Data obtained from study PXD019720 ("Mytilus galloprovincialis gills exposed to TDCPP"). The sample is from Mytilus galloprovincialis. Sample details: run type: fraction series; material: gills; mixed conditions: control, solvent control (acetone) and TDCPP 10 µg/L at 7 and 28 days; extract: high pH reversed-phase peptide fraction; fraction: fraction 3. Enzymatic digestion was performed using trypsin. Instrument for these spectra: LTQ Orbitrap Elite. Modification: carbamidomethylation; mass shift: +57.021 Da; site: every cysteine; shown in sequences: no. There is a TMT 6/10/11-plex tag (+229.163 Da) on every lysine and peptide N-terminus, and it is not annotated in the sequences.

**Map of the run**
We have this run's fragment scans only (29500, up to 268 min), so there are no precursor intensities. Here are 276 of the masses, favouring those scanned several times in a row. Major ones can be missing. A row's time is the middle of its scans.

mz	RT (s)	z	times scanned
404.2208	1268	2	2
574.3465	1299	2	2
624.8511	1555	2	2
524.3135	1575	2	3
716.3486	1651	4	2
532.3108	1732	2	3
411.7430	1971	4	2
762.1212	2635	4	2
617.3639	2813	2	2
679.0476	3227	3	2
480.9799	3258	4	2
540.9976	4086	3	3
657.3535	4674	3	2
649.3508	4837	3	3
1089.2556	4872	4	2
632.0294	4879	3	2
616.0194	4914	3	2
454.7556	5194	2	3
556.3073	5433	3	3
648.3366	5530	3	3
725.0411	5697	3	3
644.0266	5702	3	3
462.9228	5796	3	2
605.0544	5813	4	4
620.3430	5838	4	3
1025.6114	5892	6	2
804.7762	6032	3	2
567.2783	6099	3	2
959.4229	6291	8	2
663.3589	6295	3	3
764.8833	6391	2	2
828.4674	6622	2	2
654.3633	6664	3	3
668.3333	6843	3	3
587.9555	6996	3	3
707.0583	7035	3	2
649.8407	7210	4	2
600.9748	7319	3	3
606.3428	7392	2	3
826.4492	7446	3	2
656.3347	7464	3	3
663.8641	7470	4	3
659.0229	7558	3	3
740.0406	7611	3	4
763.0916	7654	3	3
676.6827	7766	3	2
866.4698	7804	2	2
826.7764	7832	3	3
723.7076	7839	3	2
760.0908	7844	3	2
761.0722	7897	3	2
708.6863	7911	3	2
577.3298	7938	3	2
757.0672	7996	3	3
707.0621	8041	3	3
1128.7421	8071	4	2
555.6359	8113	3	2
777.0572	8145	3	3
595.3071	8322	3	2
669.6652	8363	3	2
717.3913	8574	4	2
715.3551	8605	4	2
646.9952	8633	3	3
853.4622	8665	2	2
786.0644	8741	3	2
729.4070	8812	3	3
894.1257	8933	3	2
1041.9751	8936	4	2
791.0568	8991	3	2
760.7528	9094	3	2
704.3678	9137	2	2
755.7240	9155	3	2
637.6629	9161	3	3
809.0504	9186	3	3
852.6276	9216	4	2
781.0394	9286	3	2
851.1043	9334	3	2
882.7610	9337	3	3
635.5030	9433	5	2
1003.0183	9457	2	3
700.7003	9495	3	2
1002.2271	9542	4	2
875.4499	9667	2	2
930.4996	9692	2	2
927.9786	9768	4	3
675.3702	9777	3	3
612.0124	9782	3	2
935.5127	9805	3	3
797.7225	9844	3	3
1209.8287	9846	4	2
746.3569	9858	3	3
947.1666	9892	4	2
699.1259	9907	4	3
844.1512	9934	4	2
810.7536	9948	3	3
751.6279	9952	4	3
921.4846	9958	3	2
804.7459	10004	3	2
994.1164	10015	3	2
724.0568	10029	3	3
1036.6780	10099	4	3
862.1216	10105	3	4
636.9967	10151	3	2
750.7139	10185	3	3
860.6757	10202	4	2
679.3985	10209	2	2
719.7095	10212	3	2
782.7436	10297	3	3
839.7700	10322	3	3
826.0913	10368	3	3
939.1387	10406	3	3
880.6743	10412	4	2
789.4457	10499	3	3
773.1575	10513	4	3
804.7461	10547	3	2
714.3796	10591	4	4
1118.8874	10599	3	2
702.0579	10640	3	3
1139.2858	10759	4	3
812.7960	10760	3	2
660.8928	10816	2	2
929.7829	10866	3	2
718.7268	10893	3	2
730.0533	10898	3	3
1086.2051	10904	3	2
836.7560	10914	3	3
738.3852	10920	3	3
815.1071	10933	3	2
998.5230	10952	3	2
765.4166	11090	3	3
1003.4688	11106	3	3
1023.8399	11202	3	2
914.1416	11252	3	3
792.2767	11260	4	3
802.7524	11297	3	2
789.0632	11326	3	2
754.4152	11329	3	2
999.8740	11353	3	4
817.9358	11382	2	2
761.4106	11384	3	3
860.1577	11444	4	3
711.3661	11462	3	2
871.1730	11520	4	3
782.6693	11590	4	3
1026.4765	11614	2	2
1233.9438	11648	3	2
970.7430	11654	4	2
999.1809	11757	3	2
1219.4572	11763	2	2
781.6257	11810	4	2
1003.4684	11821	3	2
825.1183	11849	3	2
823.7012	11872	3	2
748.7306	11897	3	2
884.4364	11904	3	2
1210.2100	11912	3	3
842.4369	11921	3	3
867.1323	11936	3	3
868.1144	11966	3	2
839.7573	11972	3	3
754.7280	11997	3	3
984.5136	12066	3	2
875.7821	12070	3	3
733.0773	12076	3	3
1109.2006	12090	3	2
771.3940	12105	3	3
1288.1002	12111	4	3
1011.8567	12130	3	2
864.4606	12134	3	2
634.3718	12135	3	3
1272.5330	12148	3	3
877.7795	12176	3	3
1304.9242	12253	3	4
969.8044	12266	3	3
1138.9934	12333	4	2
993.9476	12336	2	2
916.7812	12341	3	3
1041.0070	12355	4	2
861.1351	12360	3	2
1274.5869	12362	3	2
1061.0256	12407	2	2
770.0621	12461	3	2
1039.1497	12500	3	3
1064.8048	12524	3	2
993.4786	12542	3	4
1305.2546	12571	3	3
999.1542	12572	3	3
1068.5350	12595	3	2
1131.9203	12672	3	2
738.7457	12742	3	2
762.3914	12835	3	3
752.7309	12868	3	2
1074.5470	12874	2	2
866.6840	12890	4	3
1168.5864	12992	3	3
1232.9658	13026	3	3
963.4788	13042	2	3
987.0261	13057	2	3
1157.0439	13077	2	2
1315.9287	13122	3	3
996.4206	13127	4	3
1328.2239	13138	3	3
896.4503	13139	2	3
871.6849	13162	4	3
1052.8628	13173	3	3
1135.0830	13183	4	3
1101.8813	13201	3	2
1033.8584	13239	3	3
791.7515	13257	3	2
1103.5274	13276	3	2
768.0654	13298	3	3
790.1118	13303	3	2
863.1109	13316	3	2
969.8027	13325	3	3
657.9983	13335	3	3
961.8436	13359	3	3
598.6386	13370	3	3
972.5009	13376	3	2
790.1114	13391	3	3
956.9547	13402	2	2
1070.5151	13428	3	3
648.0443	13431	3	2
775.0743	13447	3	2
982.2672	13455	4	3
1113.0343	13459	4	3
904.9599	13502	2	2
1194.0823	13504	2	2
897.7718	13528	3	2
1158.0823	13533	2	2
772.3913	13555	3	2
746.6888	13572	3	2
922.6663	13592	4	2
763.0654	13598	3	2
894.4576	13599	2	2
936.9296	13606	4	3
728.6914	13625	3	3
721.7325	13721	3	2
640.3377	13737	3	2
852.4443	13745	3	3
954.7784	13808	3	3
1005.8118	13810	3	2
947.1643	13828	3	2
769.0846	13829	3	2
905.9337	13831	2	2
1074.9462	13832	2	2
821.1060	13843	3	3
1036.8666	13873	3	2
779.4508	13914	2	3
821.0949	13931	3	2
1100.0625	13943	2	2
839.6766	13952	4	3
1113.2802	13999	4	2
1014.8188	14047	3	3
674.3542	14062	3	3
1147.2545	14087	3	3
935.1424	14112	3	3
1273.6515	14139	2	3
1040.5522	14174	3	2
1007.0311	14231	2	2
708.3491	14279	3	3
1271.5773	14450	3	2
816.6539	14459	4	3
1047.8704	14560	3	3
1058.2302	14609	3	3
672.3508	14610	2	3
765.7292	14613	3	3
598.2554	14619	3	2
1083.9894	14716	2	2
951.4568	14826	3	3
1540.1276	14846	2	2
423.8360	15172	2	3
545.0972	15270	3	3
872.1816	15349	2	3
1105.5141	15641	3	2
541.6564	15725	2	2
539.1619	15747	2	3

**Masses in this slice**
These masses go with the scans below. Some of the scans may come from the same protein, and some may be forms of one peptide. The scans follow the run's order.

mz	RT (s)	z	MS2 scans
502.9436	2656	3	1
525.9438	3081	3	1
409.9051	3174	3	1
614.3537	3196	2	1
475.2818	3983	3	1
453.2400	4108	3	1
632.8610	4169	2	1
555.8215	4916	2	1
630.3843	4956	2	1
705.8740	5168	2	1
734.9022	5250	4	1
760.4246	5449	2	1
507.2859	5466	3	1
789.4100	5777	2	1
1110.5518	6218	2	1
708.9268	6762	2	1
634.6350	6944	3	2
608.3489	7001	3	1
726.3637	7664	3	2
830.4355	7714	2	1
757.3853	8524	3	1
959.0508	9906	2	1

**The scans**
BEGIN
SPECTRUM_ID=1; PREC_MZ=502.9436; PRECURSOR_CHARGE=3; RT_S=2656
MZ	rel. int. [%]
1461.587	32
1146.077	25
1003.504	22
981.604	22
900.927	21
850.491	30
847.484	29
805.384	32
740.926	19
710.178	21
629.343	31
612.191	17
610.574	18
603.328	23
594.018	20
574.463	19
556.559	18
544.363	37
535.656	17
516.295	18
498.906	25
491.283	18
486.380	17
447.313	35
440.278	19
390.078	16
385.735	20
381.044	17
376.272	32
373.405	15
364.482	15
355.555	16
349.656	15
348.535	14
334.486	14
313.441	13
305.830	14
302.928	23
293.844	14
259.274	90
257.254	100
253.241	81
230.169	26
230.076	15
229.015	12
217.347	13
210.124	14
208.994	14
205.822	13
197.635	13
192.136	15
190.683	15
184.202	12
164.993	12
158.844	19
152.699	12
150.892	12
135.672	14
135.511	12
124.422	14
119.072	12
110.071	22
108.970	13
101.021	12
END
Proposed sequence: GASASSDASPAK
Confidence in the match: probable
Assignments:
230.169 → tag ion
376.272 → y(1)
447.313 → y(2)
516.295 → b(4)
544.363 → y(3)
603.328 → b(5)
805.384 → b(7)

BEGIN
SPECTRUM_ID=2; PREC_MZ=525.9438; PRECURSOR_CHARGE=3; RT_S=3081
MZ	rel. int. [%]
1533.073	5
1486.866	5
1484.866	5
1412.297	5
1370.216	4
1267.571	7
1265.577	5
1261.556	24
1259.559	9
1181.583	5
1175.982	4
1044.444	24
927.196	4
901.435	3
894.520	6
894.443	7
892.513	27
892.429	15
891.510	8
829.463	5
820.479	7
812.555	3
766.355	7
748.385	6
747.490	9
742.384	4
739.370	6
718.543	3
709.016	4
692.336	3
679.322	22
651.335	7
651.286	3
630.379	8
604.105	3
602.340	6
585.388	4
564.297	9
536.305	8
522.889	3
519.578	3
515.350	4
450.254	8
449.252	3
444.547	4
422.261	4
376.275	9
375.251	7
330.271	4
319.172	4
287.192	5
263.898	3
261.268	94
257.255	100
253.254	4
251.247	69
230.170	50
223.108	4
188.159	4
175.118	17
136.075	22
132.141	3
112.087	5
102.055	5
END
Proposed sequence: GYNDSYDKR
Confidence in the match: secure
Assignments:
112.087 → immonium R-17
136.075 → immonium Y
175.118 → y(1)
230.170 → tag ion
287.192 → b(1)
422.261 → a(2)
449.252 → y(5)^2
450.254 → b(2)
515.350 → y(2)-17
536.305 → a(3)
564.297 → b(3)
630.379 → y(3)-17
679.322 → b(4)
766.355 → b(5)
1044.444 → b(7)

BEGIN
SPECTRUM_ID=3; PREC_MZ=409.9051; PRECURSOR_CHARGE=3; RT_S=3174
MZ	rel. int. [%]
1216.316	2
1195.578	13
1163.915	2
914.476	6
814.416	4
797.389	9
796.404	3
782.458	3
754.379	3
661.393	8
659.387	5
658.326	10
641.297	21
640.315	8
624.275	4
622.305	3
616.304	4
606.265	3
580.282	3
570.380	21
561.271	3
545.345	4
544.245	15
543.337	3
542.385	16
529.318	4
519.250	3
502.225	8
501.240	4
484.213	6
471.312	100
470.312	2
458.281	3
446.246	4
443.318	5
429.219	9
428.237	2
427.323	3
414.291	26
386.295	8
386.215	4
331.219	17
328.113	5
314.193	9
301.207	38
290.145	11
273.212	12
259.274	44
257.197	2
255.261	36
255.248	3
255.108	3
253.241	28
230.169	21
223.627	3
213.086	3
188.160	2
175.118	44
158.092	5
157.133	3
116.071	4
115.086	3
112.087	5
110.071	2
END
Proposed sequence: AIGVPDDRR
Confidence in the match: secure
Assignments:
112.087 → immonium R-17
158.092 → y(1)-17
175.118 → y(1)
213.086 → PD internal
223.627 → y(3)^2
230.169 → tag ion
273.212 → a(1)
301.207 → b(1)
314.193 → y(2)-17
328.113 → PDD internal
331.219 → y(2)
386.295 → a(2)
414.291 → b(2)
428.237 → y(3)-18
429.219 → y(3)-17
443.318 → a(3)
446.246 → y(3)
471.312 → b(3)
484.213 → PDDR internal
542.385 → a(4)
544.245 → y(4)-17
561.271 → y(4)
570.380 → b(4)
640.315 → y(5)-18
641.297 → y(5)-17
658.326 → y(5)
782.458 → b(6)
796.404 → y(7)-18
797.389 → y(7)-17
814.416 → y(7)

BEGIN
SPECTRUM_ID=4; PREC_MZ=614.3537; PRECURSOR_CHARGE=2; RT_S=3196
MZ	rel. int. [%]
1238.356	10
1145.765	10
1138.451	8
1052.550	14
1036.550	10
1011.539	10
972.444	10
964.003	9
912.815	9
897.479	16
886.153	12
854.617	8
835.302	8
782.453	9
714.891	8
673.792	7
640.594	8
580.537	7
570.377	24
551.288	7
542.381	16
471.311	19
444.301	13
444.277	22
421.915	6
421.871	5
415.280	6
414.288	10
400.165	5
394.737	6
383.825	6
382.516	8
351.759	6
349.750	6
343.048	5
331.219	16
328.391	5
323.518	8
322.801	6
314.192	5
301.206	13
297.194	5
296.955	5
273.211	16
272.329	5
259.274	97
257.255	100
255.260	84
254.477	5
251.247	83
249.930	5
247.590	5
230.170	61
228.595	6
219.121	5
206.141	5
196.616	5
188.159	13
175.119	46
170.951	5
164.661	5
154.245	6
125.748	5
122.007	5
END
The same neutral mass as scan 3, at another charge and at about the same time. The peaks in common include scan 3's b(1), b(2), b(3), b(4), b(6), y(1) and y(2).
Proposed sequence: AIGVPDDRR
Confidence in the match: secure
Assignments:
175.119 → y(1)
230.170 → tag ion
273.211 → a(1)
301.206 → b(1)
314.192 → y(2)-17
331.219 → y(2)
414.288 → b(2)
471.311 → b(3)
542.381 → a(4)
570.377 → b(4)
782.453 → b(6)
897.479 → b(7)
1036.550 → b(8)-17

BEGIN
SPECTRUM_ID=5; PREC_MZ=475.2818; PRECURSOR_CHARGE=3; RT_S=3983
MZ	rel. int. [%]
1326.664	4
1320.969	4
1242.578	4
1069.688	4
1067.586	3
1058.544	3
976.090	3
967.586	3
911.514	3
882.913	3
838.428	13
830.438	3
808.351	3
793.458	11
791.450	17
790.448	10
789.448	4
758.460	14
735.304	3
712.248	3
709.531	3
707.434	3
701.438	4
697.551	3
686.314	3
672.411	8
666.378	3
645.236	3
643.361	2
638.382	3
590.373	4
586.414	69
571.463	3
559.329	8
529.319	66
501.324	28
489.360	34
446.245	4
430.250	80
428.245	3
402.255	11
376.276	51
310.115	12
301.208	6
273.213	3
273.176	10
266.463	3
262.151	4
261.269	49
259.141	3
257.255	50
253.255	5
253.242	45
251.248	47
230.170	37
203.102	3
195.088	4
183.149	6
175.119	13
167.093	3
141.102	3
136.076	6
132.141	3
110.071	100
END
Proposed sequence: AEVHGDPLK
Confidence in the match: secure
Assignments:
110.071 → immonium H
167.093 → HG-28 internal
195.088 → HG internal
230.170 → tag ion
273.213 → a(1)
301.208 → b(1)
310.115 → HGD internal
376.276 → y(1)
402.255 → a(2)
430.250 → b(2)
489.360 → y(2)
501.324 → a(3)
529.319 → b(3)
586.414 → y(3)
638.382 → a(4)
666.378 → b(4)
701.438 → y(4)
758.460 → y(5)
838.428 → b(6)

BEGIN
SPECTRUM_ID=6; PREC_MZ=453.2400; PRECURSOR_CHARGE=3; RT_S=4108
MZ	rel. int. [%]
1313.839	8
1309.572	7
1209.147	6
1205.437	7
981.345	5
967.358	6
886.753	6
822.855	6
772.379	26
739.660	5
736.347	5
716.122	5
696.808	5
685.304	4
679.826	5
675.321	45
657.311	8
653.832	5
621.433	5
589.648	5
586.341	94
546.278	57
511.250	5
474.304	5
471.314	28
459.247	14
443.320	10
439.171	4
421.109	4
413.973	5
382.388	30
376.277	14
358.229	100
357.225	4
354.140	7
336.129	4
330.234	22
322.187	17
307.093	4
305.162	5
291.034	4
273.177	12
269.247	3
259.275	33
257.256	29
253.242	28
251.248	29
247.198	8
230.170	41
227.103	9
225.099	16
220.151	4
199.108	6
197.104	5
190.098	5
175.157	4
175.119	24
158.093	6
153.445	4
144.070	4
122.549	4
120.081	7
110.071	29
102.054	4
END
Proposed sequence: QIDPESHFR
Confidence in the match: secure
Assignments:
102.054 → immonium E
110.071 → immonium H
120.081 → immonium F
158.093 → y(1)-17
175.119 → y(1)
197.104 → SH-28 internal
199.108 → PE-28 internal
225.099 → SH internal
227.103 → PE internal
230.170 → tag ion
305.162 → y(2)-17
322.187 → y(2)
330.234 → a(1)
336.129 → ESH-18 internal
354.140 → ESH internal
358.229 → b(1)
443.320 → a(2)
459.247 → y(3)
471.314 → b(2)
546.278 → y(4)
586.341 → b(3)
657.311 → y(5)-18
675.321 → y(5)
772.379 → y(6)

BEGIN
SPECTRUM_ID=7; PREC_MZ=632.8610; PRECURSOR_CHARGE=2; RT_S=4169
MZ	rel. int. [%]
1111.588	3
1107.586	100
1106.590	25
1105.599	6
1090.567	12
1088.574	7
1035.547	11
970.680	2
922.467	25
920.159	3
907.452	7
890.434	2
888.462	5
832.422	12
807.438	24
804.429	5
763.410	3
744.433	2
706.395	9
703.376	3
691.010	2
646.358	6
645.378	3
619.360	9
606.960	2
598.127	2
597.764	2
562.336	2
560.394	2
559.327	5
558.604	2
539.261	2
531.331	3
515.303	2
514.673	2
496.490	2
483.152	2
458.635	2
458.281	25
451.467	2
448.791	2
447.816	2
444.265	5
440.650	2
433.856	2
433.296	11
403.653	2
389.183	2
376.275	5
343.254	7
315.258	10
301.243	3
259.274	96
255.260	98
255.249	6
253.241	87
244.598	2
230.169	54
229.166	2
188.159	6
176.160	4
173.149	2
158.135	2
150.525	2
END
Proposed sequence: LDTSGEGK
Confidence in the match: secure
Assignments:
230.169 → tag ion
315.258 → a(1)
343.254 → b(1)
376.275 → y(1)
433.296 → y(2)
458.281 → b(2)
531.331 → a(3)
559.327 → b(3)
562.336 → y(3)
619.360 → y(4)
646.358 → b(4)
703.376 → b(5)
706.395 → y(5)
804.429 → a(6)
807.438 → y(6)
832.422 → b(6)
922.467 → y(7)

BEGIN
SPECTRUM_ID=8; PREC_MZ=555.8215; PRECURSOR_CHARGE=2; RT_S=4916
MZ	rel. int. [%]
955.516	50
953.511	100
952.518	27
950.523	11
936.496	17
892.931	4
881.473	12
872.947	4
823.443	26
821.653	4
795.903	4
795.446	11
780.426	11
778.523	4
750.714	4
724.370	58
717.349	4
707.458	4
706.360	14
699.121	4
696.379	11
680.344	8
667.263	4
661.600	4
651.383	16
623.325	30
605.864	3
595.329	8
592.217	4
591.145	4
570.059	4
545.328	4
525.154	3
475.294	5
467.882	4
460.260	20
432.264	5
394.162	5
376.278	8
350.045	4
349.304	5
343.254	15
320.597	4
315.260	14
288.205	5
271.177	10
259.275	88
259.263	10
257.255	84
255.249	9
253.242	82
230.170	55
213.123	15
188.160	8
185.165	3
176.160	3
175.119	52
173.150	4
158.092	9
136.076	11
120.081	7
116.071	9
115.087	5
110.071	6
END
Proposed sequence: TEYTVLR
Confidence in the match: secure
Assignments:
136.076 → immonium Y
158.092 → y(1)-17
175.119 → y(1)
230.170 → tag ion
271.177 → y(2)-17
288.205 → y(2)
394.162 → EYT internal
432.264 → a(2)
460.260 → b(2)
595.329 → a(3)
623.325 → b(3)
651.383 → y(5)
696.379 → a(4)
706.360 → b(4)-18
724.370 → b(4)
780.426 → y(6)
795.446 → a(5)
823.443 → b(5)

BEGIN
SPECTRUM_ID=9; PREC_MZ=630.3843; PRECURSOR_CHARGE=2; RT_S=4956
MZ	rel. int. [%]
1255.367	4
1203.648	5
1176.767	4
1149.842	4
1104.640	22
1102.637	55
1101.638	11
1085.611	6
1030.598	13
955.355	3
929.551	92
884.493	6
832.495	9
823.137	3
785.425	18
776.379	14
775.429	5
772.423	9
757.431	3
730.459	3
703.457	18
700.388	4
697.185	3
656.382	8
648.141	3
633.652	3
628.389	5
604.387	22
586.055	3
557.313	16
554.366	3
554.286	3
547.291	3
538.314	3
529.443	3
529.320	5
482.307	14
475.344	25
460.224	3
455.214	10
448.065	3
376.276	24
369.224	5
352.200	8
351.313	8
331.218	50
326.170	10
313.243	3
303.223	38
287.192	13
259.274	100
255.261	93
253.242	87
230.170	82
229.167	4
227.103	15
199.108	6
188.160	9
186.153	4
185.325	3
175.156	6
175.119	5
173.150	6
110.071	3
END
Proposed sequence: TPEVEVK
Confidence in the match: secure
Assignments:
230.170 → tag ion
303.223 → a(1)
326.170 → PEV internal
331.218 → b(1)
376.276 → y(1)
455.214 → PEVE internal
475.344 → y(2)
529.320 → a(3)
554.286 → PEVEV internal
557.313 → b(3)
604.387 → y(3)
628.389 → a(4)
656.382 → b(4)
703.457 → y(4)
757.431 → a(5)
785.425 → b(5)
832.495 → y(5)
884.493 → b(6)
929.551 → y(6)

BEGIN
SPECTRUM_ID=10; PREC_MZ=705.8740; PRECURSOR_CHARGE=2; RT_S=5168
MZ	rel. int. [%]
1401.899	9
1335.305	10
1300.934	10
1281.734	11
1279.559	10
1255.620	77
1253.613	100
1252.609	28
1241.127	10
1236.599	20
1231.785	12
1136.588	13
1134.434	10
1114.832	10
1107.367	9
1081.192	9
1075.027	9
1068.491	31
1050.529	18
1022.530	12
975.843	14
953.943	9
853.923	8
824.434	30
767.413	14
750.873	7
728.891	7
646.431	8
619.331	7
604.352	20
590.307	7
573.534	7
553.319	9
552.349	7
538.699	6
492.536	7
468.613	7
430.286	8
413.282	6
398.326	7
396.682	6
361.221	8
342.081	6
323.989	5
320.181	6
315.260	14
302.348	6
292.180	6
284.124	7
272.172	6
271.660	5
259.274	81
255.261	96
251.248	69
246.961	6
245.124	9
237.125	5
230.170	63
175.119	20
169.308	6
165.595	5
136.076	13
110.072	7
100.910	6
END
Proposed sequence: LSSSYGPEVSR
Confidence in the match: secure
Assignments:
136.076 → immonium Y
175.119 → y(1)
230.170 → tag ion
245.124 → y(2)-17
315.260 → a(1)
361.221 → y(3)
430.286 → b(2)
604.352 → b(4)
767.413 → b(5)
824.434 → b(6)
1022.530 → a(8)
1050.529 → b(8)
1068.491 → y(10)

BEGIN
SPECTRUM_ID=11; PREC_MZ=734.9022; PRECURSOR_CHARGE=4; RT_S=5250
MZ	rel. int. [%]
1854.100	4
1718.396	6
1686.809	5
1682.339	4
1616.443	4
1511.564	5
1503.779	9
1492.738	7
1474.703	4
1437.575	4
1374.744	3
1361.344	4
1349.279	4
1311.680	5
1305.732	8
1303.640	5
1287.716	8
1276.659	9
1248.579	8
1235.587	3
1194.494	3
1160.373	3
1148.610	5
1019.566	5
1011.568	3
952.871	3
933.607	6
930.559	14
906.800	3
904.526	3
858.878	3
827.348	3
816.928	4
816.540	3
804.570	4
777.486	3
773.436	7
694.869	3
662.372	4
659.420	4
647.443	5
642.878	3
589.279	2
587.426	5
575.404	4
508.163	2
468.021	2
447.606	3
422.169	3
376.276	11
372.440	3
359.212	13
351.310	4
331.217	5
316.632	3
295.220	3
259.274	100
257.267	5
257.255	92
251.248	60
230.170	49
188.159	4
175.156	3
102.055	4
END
Proposed sequence: KIDDVEESEQENEEAKK
Confidence in the match: probable
Assignments:
102.055 → immonium E
230.170 → tag ion
376.276 → y(1)
587.426 → b(1)
804.570 → y(3)
816.928 → y(10)-17^2
930.559 → b(4)
933.607 → y(4)
1287.716 → b(7)
1305.732 → y(7)
1374.744 → b(8)
1503.779 → b(9)

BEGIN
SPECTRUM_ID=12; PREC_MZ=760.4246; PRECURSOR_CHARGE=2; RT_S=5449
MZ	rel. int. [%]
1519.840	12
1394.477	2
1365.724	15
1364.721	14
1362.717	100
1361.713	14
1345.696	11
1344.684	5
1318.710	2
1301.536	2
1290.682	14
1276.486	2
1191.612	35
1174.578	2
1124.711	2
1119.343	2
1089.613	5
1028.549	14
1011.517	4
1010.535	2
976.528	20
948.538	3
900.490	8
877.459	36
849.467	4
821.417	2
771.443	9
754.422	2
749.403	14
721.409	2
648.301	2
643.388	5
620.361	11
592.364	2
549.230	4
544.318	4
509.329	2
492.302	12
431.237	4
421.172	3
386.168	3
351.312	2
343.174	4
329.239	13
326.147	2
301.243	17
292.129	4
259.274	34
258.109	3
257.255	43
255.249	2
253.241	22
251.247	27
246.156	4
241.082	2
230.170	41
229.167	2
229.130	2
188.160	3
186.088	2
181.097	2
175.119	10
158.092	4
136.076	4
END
Proposed sequence: VYQEQVIANAR
Confidence in the match: secure
Assignments:
136.076 → immonium Y
158.092 → y(1)-17
175.119 → y(1)
229.130 → y(2)-17
230.170 → tag ion
246.156 → y(2)
301.243 → a(1)
329.239 → b(1)
343.174 → y(3)-17
386.168 → QEQ internal
421.172 → YQE internal
431.237 → y(4)
492.302 → b(2)
544.318 → y(5)
549.230 → YQEQ internal
592.364 → a(3)
620.361 → b(3)
643.388 → y(6)
721.409 → a(4)
749.403 → b(4)
754.422 → y(7)-17
771.443 → y(7)
849.467 → a(5)
877.459 → b(5)
900.490 → y(8)
948.538 → a(6)
976.528 → b(6)
1010.535 → y(9)-18
1011.517 → y(9)-17
1028.549 → y(9)
1089.613 → b(7)
1174.578 → y(10)-17
1191.612 → y(10)
1519.840 → prec

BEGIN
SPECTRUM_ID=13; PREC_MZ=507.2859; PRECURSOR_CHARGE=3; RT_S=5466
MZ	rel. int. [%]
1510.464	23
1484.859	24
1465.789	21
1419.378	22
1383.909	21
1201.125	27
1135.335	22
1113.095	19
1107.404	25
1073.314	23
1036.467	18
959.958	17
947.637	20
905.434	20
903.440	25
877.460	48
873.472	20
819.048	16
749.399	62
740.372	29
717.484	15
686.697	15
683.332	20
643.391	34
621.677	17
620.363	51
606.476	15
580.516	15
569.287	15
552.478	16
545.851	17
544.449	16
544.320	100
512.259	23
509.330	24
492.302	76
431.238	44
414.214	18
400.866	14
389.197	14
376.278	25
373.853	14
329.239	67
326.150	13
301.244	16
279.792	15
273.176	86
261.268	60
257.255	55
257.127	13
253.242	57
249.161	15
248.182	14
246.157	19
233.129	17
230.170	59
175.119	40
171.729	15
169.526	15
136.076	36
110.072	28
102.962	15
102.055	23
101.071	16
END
Same neutral mass as scan 12, at another charge and at about the same time. The peaks in common include scan 12's b(3), b(4), b(5), y(1), y(2), y(4), y(5) and y(6).
Proposed sequence: VYQEQVIANAR
Confidence in the match: secure
Assignments:
101.071 → immonium Q
102.055 → immonium E
136.076 → immonium Y
175.119 → y(1)
230.170 → tag ion
246.157 → y(2)
257.127 → ANA internal
301.244 → a(1)
329.239 → b(1)
414.214 → y(4)-17
431.238 → y(4)
492.302 → b(2)
544.320 → y(5)
620.363 → b(3)
643.391 → y(6)
749.399 → b(4)
877.460 → b(5)

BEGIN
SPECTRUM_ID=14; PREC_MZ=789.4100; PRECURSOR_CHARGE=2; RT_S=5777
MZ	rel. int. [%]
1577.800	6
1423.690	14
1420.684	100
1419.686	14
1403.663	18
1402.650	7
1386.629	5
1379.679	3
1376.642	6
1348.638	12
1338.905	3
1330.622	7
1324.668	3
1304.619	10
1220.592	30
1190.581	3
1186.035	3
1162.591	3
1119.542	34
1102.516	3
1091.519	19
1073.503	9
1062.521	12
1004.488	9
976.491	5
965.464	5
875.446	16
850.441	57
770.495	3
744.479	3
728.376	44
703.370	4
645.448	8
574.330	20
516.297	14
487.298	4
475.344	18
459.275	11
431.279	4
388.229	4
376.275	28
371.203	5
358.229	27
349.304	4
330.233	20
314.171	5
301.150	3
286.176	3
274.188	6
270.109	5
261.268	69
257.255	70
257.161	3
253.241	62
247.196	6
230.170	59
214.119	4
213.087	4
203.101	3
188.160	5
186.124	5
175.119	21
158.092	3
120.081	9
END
Proposed sequence: QTGPDFESVNVR
Confidence in the match: secure
Assignments:
120.081 → immonium F
158.092 → y(1)-17
175.119 → y(1)
186.124 → VN-28 internal
213.087 → PD internal
214.119 → VN internal
230.170 → tag ion
257.161 → y(2)-17
270.109 → GPD internal
274.188 → y(2)
301.150 → SVN internal
330.233 → a(1)
358.229 → b(1)
371.203 → y(3)-17
388.229 → y(3)
431.279 → a(2)
459.275 → b(2)
487.298 → y(4)
516.297 → b(3)
574.330 → y(5)
703.370 → y(6)
728.376 → b(5)
850.441 → y(7)
875.446 → b(6)
965.464 → y(8)
976.491 → a(7)
1004.488 → b(7)
1062.521 → y(9)
1073.503 → b(8)-18
1091.519 → b(8)
1102.516 → y(10)-17
1119.542 → y(10)
1162.591 → a(9)
1190.581 → b(9)
1220.592 → y(11)
1304.619 → b(10)
1577.800 → prec

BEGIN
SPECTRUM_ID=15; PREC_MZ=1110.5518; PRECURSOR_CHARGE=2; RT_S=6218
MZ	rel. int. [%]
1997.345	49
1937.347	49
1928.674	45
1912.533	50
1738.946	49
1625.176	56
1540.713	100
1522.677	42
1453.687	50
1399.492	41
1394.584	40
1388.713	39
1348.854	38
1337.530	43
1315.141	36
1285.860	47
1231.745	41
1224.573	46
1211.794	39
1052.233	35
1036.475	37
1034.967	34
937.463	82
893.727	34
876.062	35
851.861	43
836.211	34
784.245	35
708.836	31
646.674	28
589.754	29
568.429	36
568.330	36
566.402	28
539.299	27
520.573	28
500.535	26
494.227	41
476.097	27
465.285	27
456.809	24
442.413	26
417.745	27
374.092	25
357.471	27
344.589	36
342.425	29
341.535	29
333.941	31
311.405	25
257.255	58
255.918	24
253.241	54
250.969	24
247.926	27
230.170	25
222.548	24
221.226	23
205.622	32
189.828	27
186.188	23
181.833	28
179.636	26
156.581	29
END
Proposed sequence: SSYLSTQGTEPTVTSYNR
Confidence in the match: uncertain
Assignments:
230.170 → tag ion
539.299 → a(3)
937.463 → y(8)
1224.573 → y(11)
1453.687 → y(13)
1540.713 → y(14)

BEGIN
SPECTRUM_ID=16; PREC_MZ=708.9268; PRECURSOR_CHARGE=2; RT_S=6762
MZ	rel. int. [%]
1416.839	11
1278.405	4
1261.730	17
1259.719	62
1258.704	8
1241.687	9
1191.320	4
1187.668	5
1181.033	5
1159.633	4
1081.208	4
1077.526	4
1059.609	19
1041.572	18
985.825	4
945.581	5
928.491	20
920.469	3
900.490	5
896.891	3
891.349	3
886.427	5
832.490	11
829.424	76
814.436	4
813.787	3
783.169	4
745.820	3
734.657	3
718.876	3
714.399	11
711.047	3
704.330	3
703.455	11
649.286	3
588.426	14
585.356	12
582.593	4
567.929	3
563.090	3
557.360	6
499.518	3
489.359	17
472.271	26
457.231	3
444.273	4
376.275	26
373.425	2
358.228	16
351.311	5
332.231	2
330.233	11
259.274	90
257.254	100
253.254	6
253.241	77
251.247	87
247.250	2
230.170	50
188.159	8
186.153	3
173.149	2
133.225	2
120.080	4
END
Proposed sequence: QNIEDVIK
Confidence in the match: secure
Assignments:
230.170 → tag ion
330.233 → a(1)
358.228 → b(1)
376.275 → y(1)
444.273 → a(2)
457.231 → IEDV internal
472.271 → b(2)
489.359 → y(2)
557.360 → a(3)
585.356 → b(3)
588.426 → y(3)
703.455 → y(4)
714.399 → b(4)
829.424 → b(5)
832.490 → y(5)
928.491 → b(6)
945.581 → y(6)
1041.572 → b(7)
1416.839 → prec

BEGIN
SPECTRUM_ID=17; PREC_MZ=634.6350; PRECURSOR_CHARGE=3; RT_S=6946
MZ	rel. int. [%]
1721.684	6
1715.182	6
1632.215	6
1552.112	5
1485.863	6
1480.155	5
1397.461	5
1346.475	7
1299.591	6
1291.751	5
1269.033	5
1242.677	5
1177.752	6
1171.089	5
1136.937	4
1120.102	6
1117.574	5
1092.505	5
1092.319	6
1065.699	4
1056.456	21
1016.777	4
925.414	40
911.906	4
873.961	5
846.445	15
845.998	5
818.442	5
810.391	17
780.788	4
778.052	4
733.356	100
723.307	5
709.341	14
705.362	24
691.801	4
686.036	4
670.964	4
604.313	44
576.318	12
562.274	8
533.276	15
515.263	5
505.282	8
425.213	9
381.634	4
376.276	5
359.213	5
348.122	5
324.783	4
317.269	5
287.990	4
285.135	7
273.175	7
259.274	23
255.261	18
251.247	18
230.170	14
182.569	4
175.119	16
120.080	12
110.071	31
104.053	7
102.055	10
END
Proposed sequence: ESSAEIMDTFHSYR
Confidence in the match: secure
Assignments:
102.055 → immonium E
104.053 → immonium M
110.071 → immonium H
120.080 → immonium F
175.119 → y(1)
230.170 → tag ion
285.135 → FH internal
348.122 → MDT internal
359.213 → b(1)
425.213 → y(3)
505.282 → a(3)
515.263 → b(3)-18
533.276 → b(3)
562.274 → y(4)
576.318 → a(4)
604.313 → b(4)
705.362 → a(5)
709.341 → y(5)
733.356 → b(5)
810.391 → y(6)
818.442 → a(6)
846.445 → b(6)
925.414 → y(7)
1056.456 → y(8)
1092.505 → b(8)

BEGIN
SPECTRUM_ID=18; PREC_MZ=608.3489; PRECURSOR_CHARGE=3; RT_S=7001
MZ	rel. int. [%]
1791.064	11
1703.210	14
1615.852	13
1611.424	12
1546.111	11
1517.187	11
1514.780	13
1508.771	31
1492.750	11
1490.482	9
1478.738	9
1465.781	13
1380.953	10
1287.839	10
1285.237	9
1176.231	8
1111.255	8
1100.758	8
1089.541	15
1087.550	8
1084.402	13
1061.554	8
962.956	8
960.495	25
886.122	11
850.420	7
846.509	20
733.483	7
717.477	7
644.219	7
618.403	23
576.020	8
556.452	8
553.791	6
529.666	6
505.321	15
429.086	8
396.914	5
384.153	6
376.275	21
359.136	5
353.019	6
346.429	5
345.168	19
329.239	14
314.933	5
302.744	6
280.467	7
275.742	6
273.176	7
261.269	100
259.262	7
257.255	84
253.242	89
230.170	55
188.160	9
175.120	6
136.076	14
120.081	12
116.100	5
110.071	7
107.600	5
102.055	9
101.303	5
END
Proposed sequence: VTFREDEVLEK
Confidence in the match: secure
Assignments:
102.055 → immonium E
120.081 → immonium F
230.170 → tag ion
329.239 → b(1)
376.275 → y(1)
505.321 → y(2)
553.791 → b(7)^2
618.403 → y(3)
717.477 → y(4)
846.509 → y(5)
960.495 → b(6)-17
1089.541 → b(7)-17

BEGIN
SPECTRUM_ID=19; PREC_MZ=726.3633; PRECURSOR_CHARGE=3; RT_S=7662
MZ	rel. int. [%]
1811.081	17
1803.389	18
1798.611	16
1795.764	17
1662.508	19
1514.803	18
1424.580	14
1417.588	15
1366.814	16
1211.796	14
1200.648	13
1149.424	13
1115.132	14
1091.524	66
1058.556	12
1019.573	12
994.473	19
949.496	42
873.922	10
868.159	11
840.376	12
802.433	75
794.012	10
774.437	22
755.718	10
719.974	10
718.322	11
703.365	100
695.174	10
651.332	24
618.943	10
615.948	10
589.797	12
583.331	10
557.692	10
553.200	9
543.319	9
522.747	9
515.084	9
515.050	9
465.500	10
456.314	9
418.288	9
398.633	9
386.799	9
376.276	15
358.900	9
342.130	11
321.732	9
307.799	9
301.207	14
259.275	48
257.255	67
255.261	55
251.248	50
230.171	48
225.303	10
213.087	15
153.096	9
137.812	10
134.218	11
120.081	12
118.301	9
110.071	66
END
Proposed sequence: ALCEVFHPDEVCDK
Confidence in the match: secure
Assignments:
110.071 → immonium H
120.081 → immonium F
230.171 → tag ion
301.207 → b(1)
342.130 → PDE internal
376.276 → y(1)
651.332 → y(3)
703.365 → b(4)
774.437 → a(5)
802.433 → b(5)
949.496 → b(6)
994.473 → y(6)
1091.524 → y(7)

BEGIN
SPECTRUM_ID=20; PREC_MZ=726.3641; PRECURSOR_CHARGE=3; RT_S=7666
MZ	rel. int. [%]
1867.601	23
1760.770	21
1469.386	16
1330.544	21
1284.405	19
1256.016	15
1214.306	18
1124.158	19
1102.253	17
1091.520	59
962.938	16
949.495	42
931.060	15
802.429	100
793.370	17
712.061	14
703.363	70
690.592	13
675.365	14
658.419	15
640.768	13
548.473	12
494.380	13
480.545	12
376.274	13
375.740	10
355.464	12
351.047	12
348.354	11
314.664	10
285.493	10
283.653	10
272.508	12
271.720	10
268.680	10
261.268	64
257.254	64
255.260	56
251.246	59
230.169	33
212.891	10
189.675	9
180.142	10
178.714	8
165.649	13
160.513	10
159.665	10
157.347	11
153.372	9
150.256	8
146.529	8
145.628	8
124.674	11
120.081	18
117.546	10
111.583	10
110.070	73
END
The same precursor as scan 19 and at about the same time. Shared peaks include scan 19's b(4), b(5), b(6), y(1) and y(7).
Proposed sequence: ALCEVFHPDEVCDK
Confidence in the match: probable
Assignments:
110.070 → immonium H
120.081 → immonium F
230.169 → tag ion
376.274 → y(1)
675.365 → a(4)
703.363 → b(4)
793.370 → y(11)-18^2
802.429 → b(5)
949.495 → b(6)
1091.520 → y(7)

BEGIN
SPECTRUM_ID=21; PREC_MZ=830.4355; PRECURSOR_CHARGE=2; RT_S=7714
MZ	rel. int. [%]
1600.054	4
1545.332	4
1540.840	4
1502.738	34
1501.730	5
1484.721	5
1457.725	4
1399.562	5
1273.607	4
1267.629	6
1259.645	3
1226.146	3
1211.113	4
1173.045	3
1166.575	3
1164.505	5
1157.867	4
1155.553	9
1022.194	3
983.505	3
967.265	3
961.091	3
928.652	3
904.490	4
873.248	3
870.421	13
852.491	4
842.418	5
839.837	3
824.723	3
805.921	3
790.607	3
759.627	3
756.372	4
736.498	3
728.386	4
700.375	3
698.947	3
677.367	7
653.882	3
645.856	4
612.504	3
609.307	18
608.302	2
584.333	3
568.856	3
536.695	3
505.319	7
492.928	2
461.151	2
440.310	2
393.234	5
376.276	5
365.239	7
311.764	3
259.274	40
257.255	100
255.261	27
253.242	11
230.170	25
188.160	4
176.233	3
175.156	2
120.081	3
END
Proposed sequence: YTDFNIGDEK
Confidence in the match: secure
Assignments:
120.081 → immonium F
230.170 → tag ion
365.239 → a(1)
376.276 → y(1)
393.234 → b(1)
505.319 → y(2)
609.307 → b(3)
677.367 → y(4)
728.386 → a(4)
756.372 → b(4)
870.421 → b(5)
904.490 → y(6)
983.505 → b(6)
1155.553 → b(8)
1267.629 → y(9)

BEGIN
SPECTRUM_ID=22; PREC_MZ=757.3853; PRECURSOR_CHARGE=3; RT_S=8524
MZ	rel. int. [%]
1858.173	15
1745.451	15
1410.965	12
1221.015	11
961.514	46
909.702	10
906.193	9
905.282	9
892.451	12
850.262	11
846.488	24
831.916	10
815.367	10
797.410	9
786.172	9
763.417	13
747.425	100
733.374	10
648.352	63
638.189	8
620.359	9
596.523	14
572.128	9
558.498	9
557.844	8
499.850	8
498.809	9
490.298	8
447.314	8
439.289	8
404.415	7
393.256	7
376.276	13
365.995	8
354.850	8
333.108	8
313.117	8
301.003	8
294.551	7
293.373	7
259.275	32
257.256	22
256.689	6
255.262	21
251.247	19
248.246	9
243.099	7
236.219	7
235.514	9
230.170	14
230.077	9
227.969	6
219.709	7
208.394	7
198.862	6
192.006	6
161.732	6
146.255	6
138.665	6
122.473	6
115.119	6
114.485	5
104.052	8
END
Proposed sequence: VDGFVVDNTAMEDNSAK
Confidence in the match: secure
Assignments:
104.052 → immonium M
230.170 → tag ion
376.276 → y(1)
447.314 → y(2)
620.359 → a(4)
648.352 → b(4)
747.425 → b(5)
763.417 → y(5)
846.488 → b(6)
892.451 → y(6)
961.514 → b(7)

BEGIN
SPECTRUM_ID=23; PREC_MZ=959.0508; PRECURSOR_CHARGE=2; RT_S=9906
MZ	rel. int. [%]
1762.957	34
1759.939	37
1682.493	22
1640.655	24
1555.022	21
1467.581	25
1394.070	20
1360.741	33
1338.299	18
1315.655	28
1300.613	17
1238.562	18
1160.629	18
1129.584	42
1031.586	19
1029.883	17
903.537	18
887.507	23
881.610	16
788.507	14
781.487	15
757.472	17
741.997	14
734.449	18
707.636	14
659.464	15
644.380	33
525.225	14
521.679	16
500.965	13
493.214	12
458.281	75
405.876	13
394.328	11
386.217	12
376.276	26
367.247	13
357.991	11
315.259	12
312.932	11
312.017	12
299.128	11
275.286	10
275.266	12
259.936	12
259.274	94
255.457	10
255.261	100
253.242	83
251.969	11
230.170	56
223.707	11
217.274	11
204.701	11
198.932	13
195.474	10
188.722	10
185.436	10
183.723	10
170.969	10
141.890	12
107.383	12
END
Proposed sequence: IDVSLEQDEGILK
Confidence in the match: secure
Assignments:
230.170 → tag ion
315.259 → a(1)
376.276 → y(1)
458.281 → b(2)
644.380 → b(4)
659.464 → y(4)
757.472 → b(5)
788.507 → y(5)
903.537 → y(6)
1031.586 → y(7)
1129.584 → b(8)
1160.629 → y(8)
1315.655 → b(10)
1360.741 → y(10)

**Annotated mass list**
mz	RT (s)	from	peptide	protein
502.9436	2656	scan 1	GASASSDASPAK	Endonuclease/exonuclease/phosphatase domain-containing protein (A0A8B6C964)
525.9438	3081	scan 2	GYNDSYDKR	Neuronal cell adhesion molecule (A0A8B6CBW5)
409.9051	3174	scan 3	AIGVPDDRR	Uncharacterized protein (A0A8B6EYQ6)
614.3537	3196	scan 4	AIGVPDDRR	Uncharacterized protein (A0A8B6EYQ6)
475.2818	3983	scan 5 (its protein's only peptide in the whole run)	AEVHGDPLK	Uncharacterized protein (A0A8B6CQP4) (rests on one peptide)
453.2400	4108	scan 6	QIDPESHFR	BEACH-type PH domain-containing protein (A0A8B6HF22)
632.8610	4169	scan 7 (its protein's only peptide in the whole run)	LDTSGEGK	Sulfhydryl light chain (A0A8B6CFE5) (rests on one peptide)
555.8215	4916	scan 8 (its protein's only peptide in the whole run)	TEYTVLR	Uncharacterized protein (A0A8B6F658) (rests on one peptide)
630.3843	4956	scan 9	TPEVEVK	Endonuclease/exonuclease/phosphatase domain-containing protein (A0A8B6C964)
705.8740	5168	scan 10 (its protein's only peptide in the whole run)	LSSSYGPEVSR	Calponin-homology (CH) domain-containing protein (A0A8B6E5J1) (rests on one peptide)
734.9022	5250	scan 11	KIDDVEESEQENEEAKK	Endonuclease/exonuclease/phosphatase domain-containing protein (A0A8B6C964)
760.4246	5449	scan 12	VYQEQVIANAR	Glycine hydroxymethyltransferase (A0A8B6D9L9)
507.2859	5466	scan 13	VYQEQVIANAR	Glycine hydroxymethyltransferase (A0A8B6D9L9)
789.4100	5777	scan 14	QTGPDFESVNVR	Uncharacterized protein (A0A8B6EYQ6)
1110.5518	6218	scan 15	SSYLSTQGTEPTVTSYNR (uncertain)	Endonuclease/exonuclease/phosphatase domain-containing protein (A0A8B6C964), if the peptide is right
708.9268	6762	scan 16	QNIEDVIK	alanine transaminase (A0A8B6EIW3)
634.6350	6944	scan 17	ESSAEIMDTFHSYR	Uncharacterized protein (A0A8B6FGP2)
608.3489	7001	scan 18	VTFREDEVLEK	Neuronal cell adhesion molecule (A0A8B6CBW5)
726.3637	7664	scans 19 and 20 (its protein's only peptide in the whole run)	ALCEVFHPDEVCDK	Receptor-interacting protein kinase-like protein (W5XLJ9) (rests on one peptide)
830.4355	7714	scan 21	YTDFNIGDEK	FREP6
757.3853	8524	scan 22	VDGFVVDNTAMEDNSAK	Neuronal cell adhesion molecule (A0A8B6CBW5)
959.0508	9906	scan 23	IDVSLEQDEGILK	peptidylprolyl isomerase (A0A8B6G566)

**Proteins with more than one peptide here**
- Scans 1, 9 and 11: 3 peptides of Endonuclease/exonuclease/phosphatase domain-containing protein (MGAL_10B017030, A0A8B6C964). These scans cover residues 36-47, 256-262 and 546-562 of its 994 residues. Scan 15 may belong here too.
- Scans 2, 18 and 22: 3 peptides of Neuronal cell adhesion molecule (MGAL_10B040741, A0A8B6CBW5). These scans cover residues 776-792, 828-838 and 1224-1232 of its 1364 residues.
- Scans 3, 4 and 14: 2 peptides of Uncharacterized protein (MGAL_10B036217, A0A8B6EYQ6). These scans cover residues 22-30 and 100-111 of its 136 residues.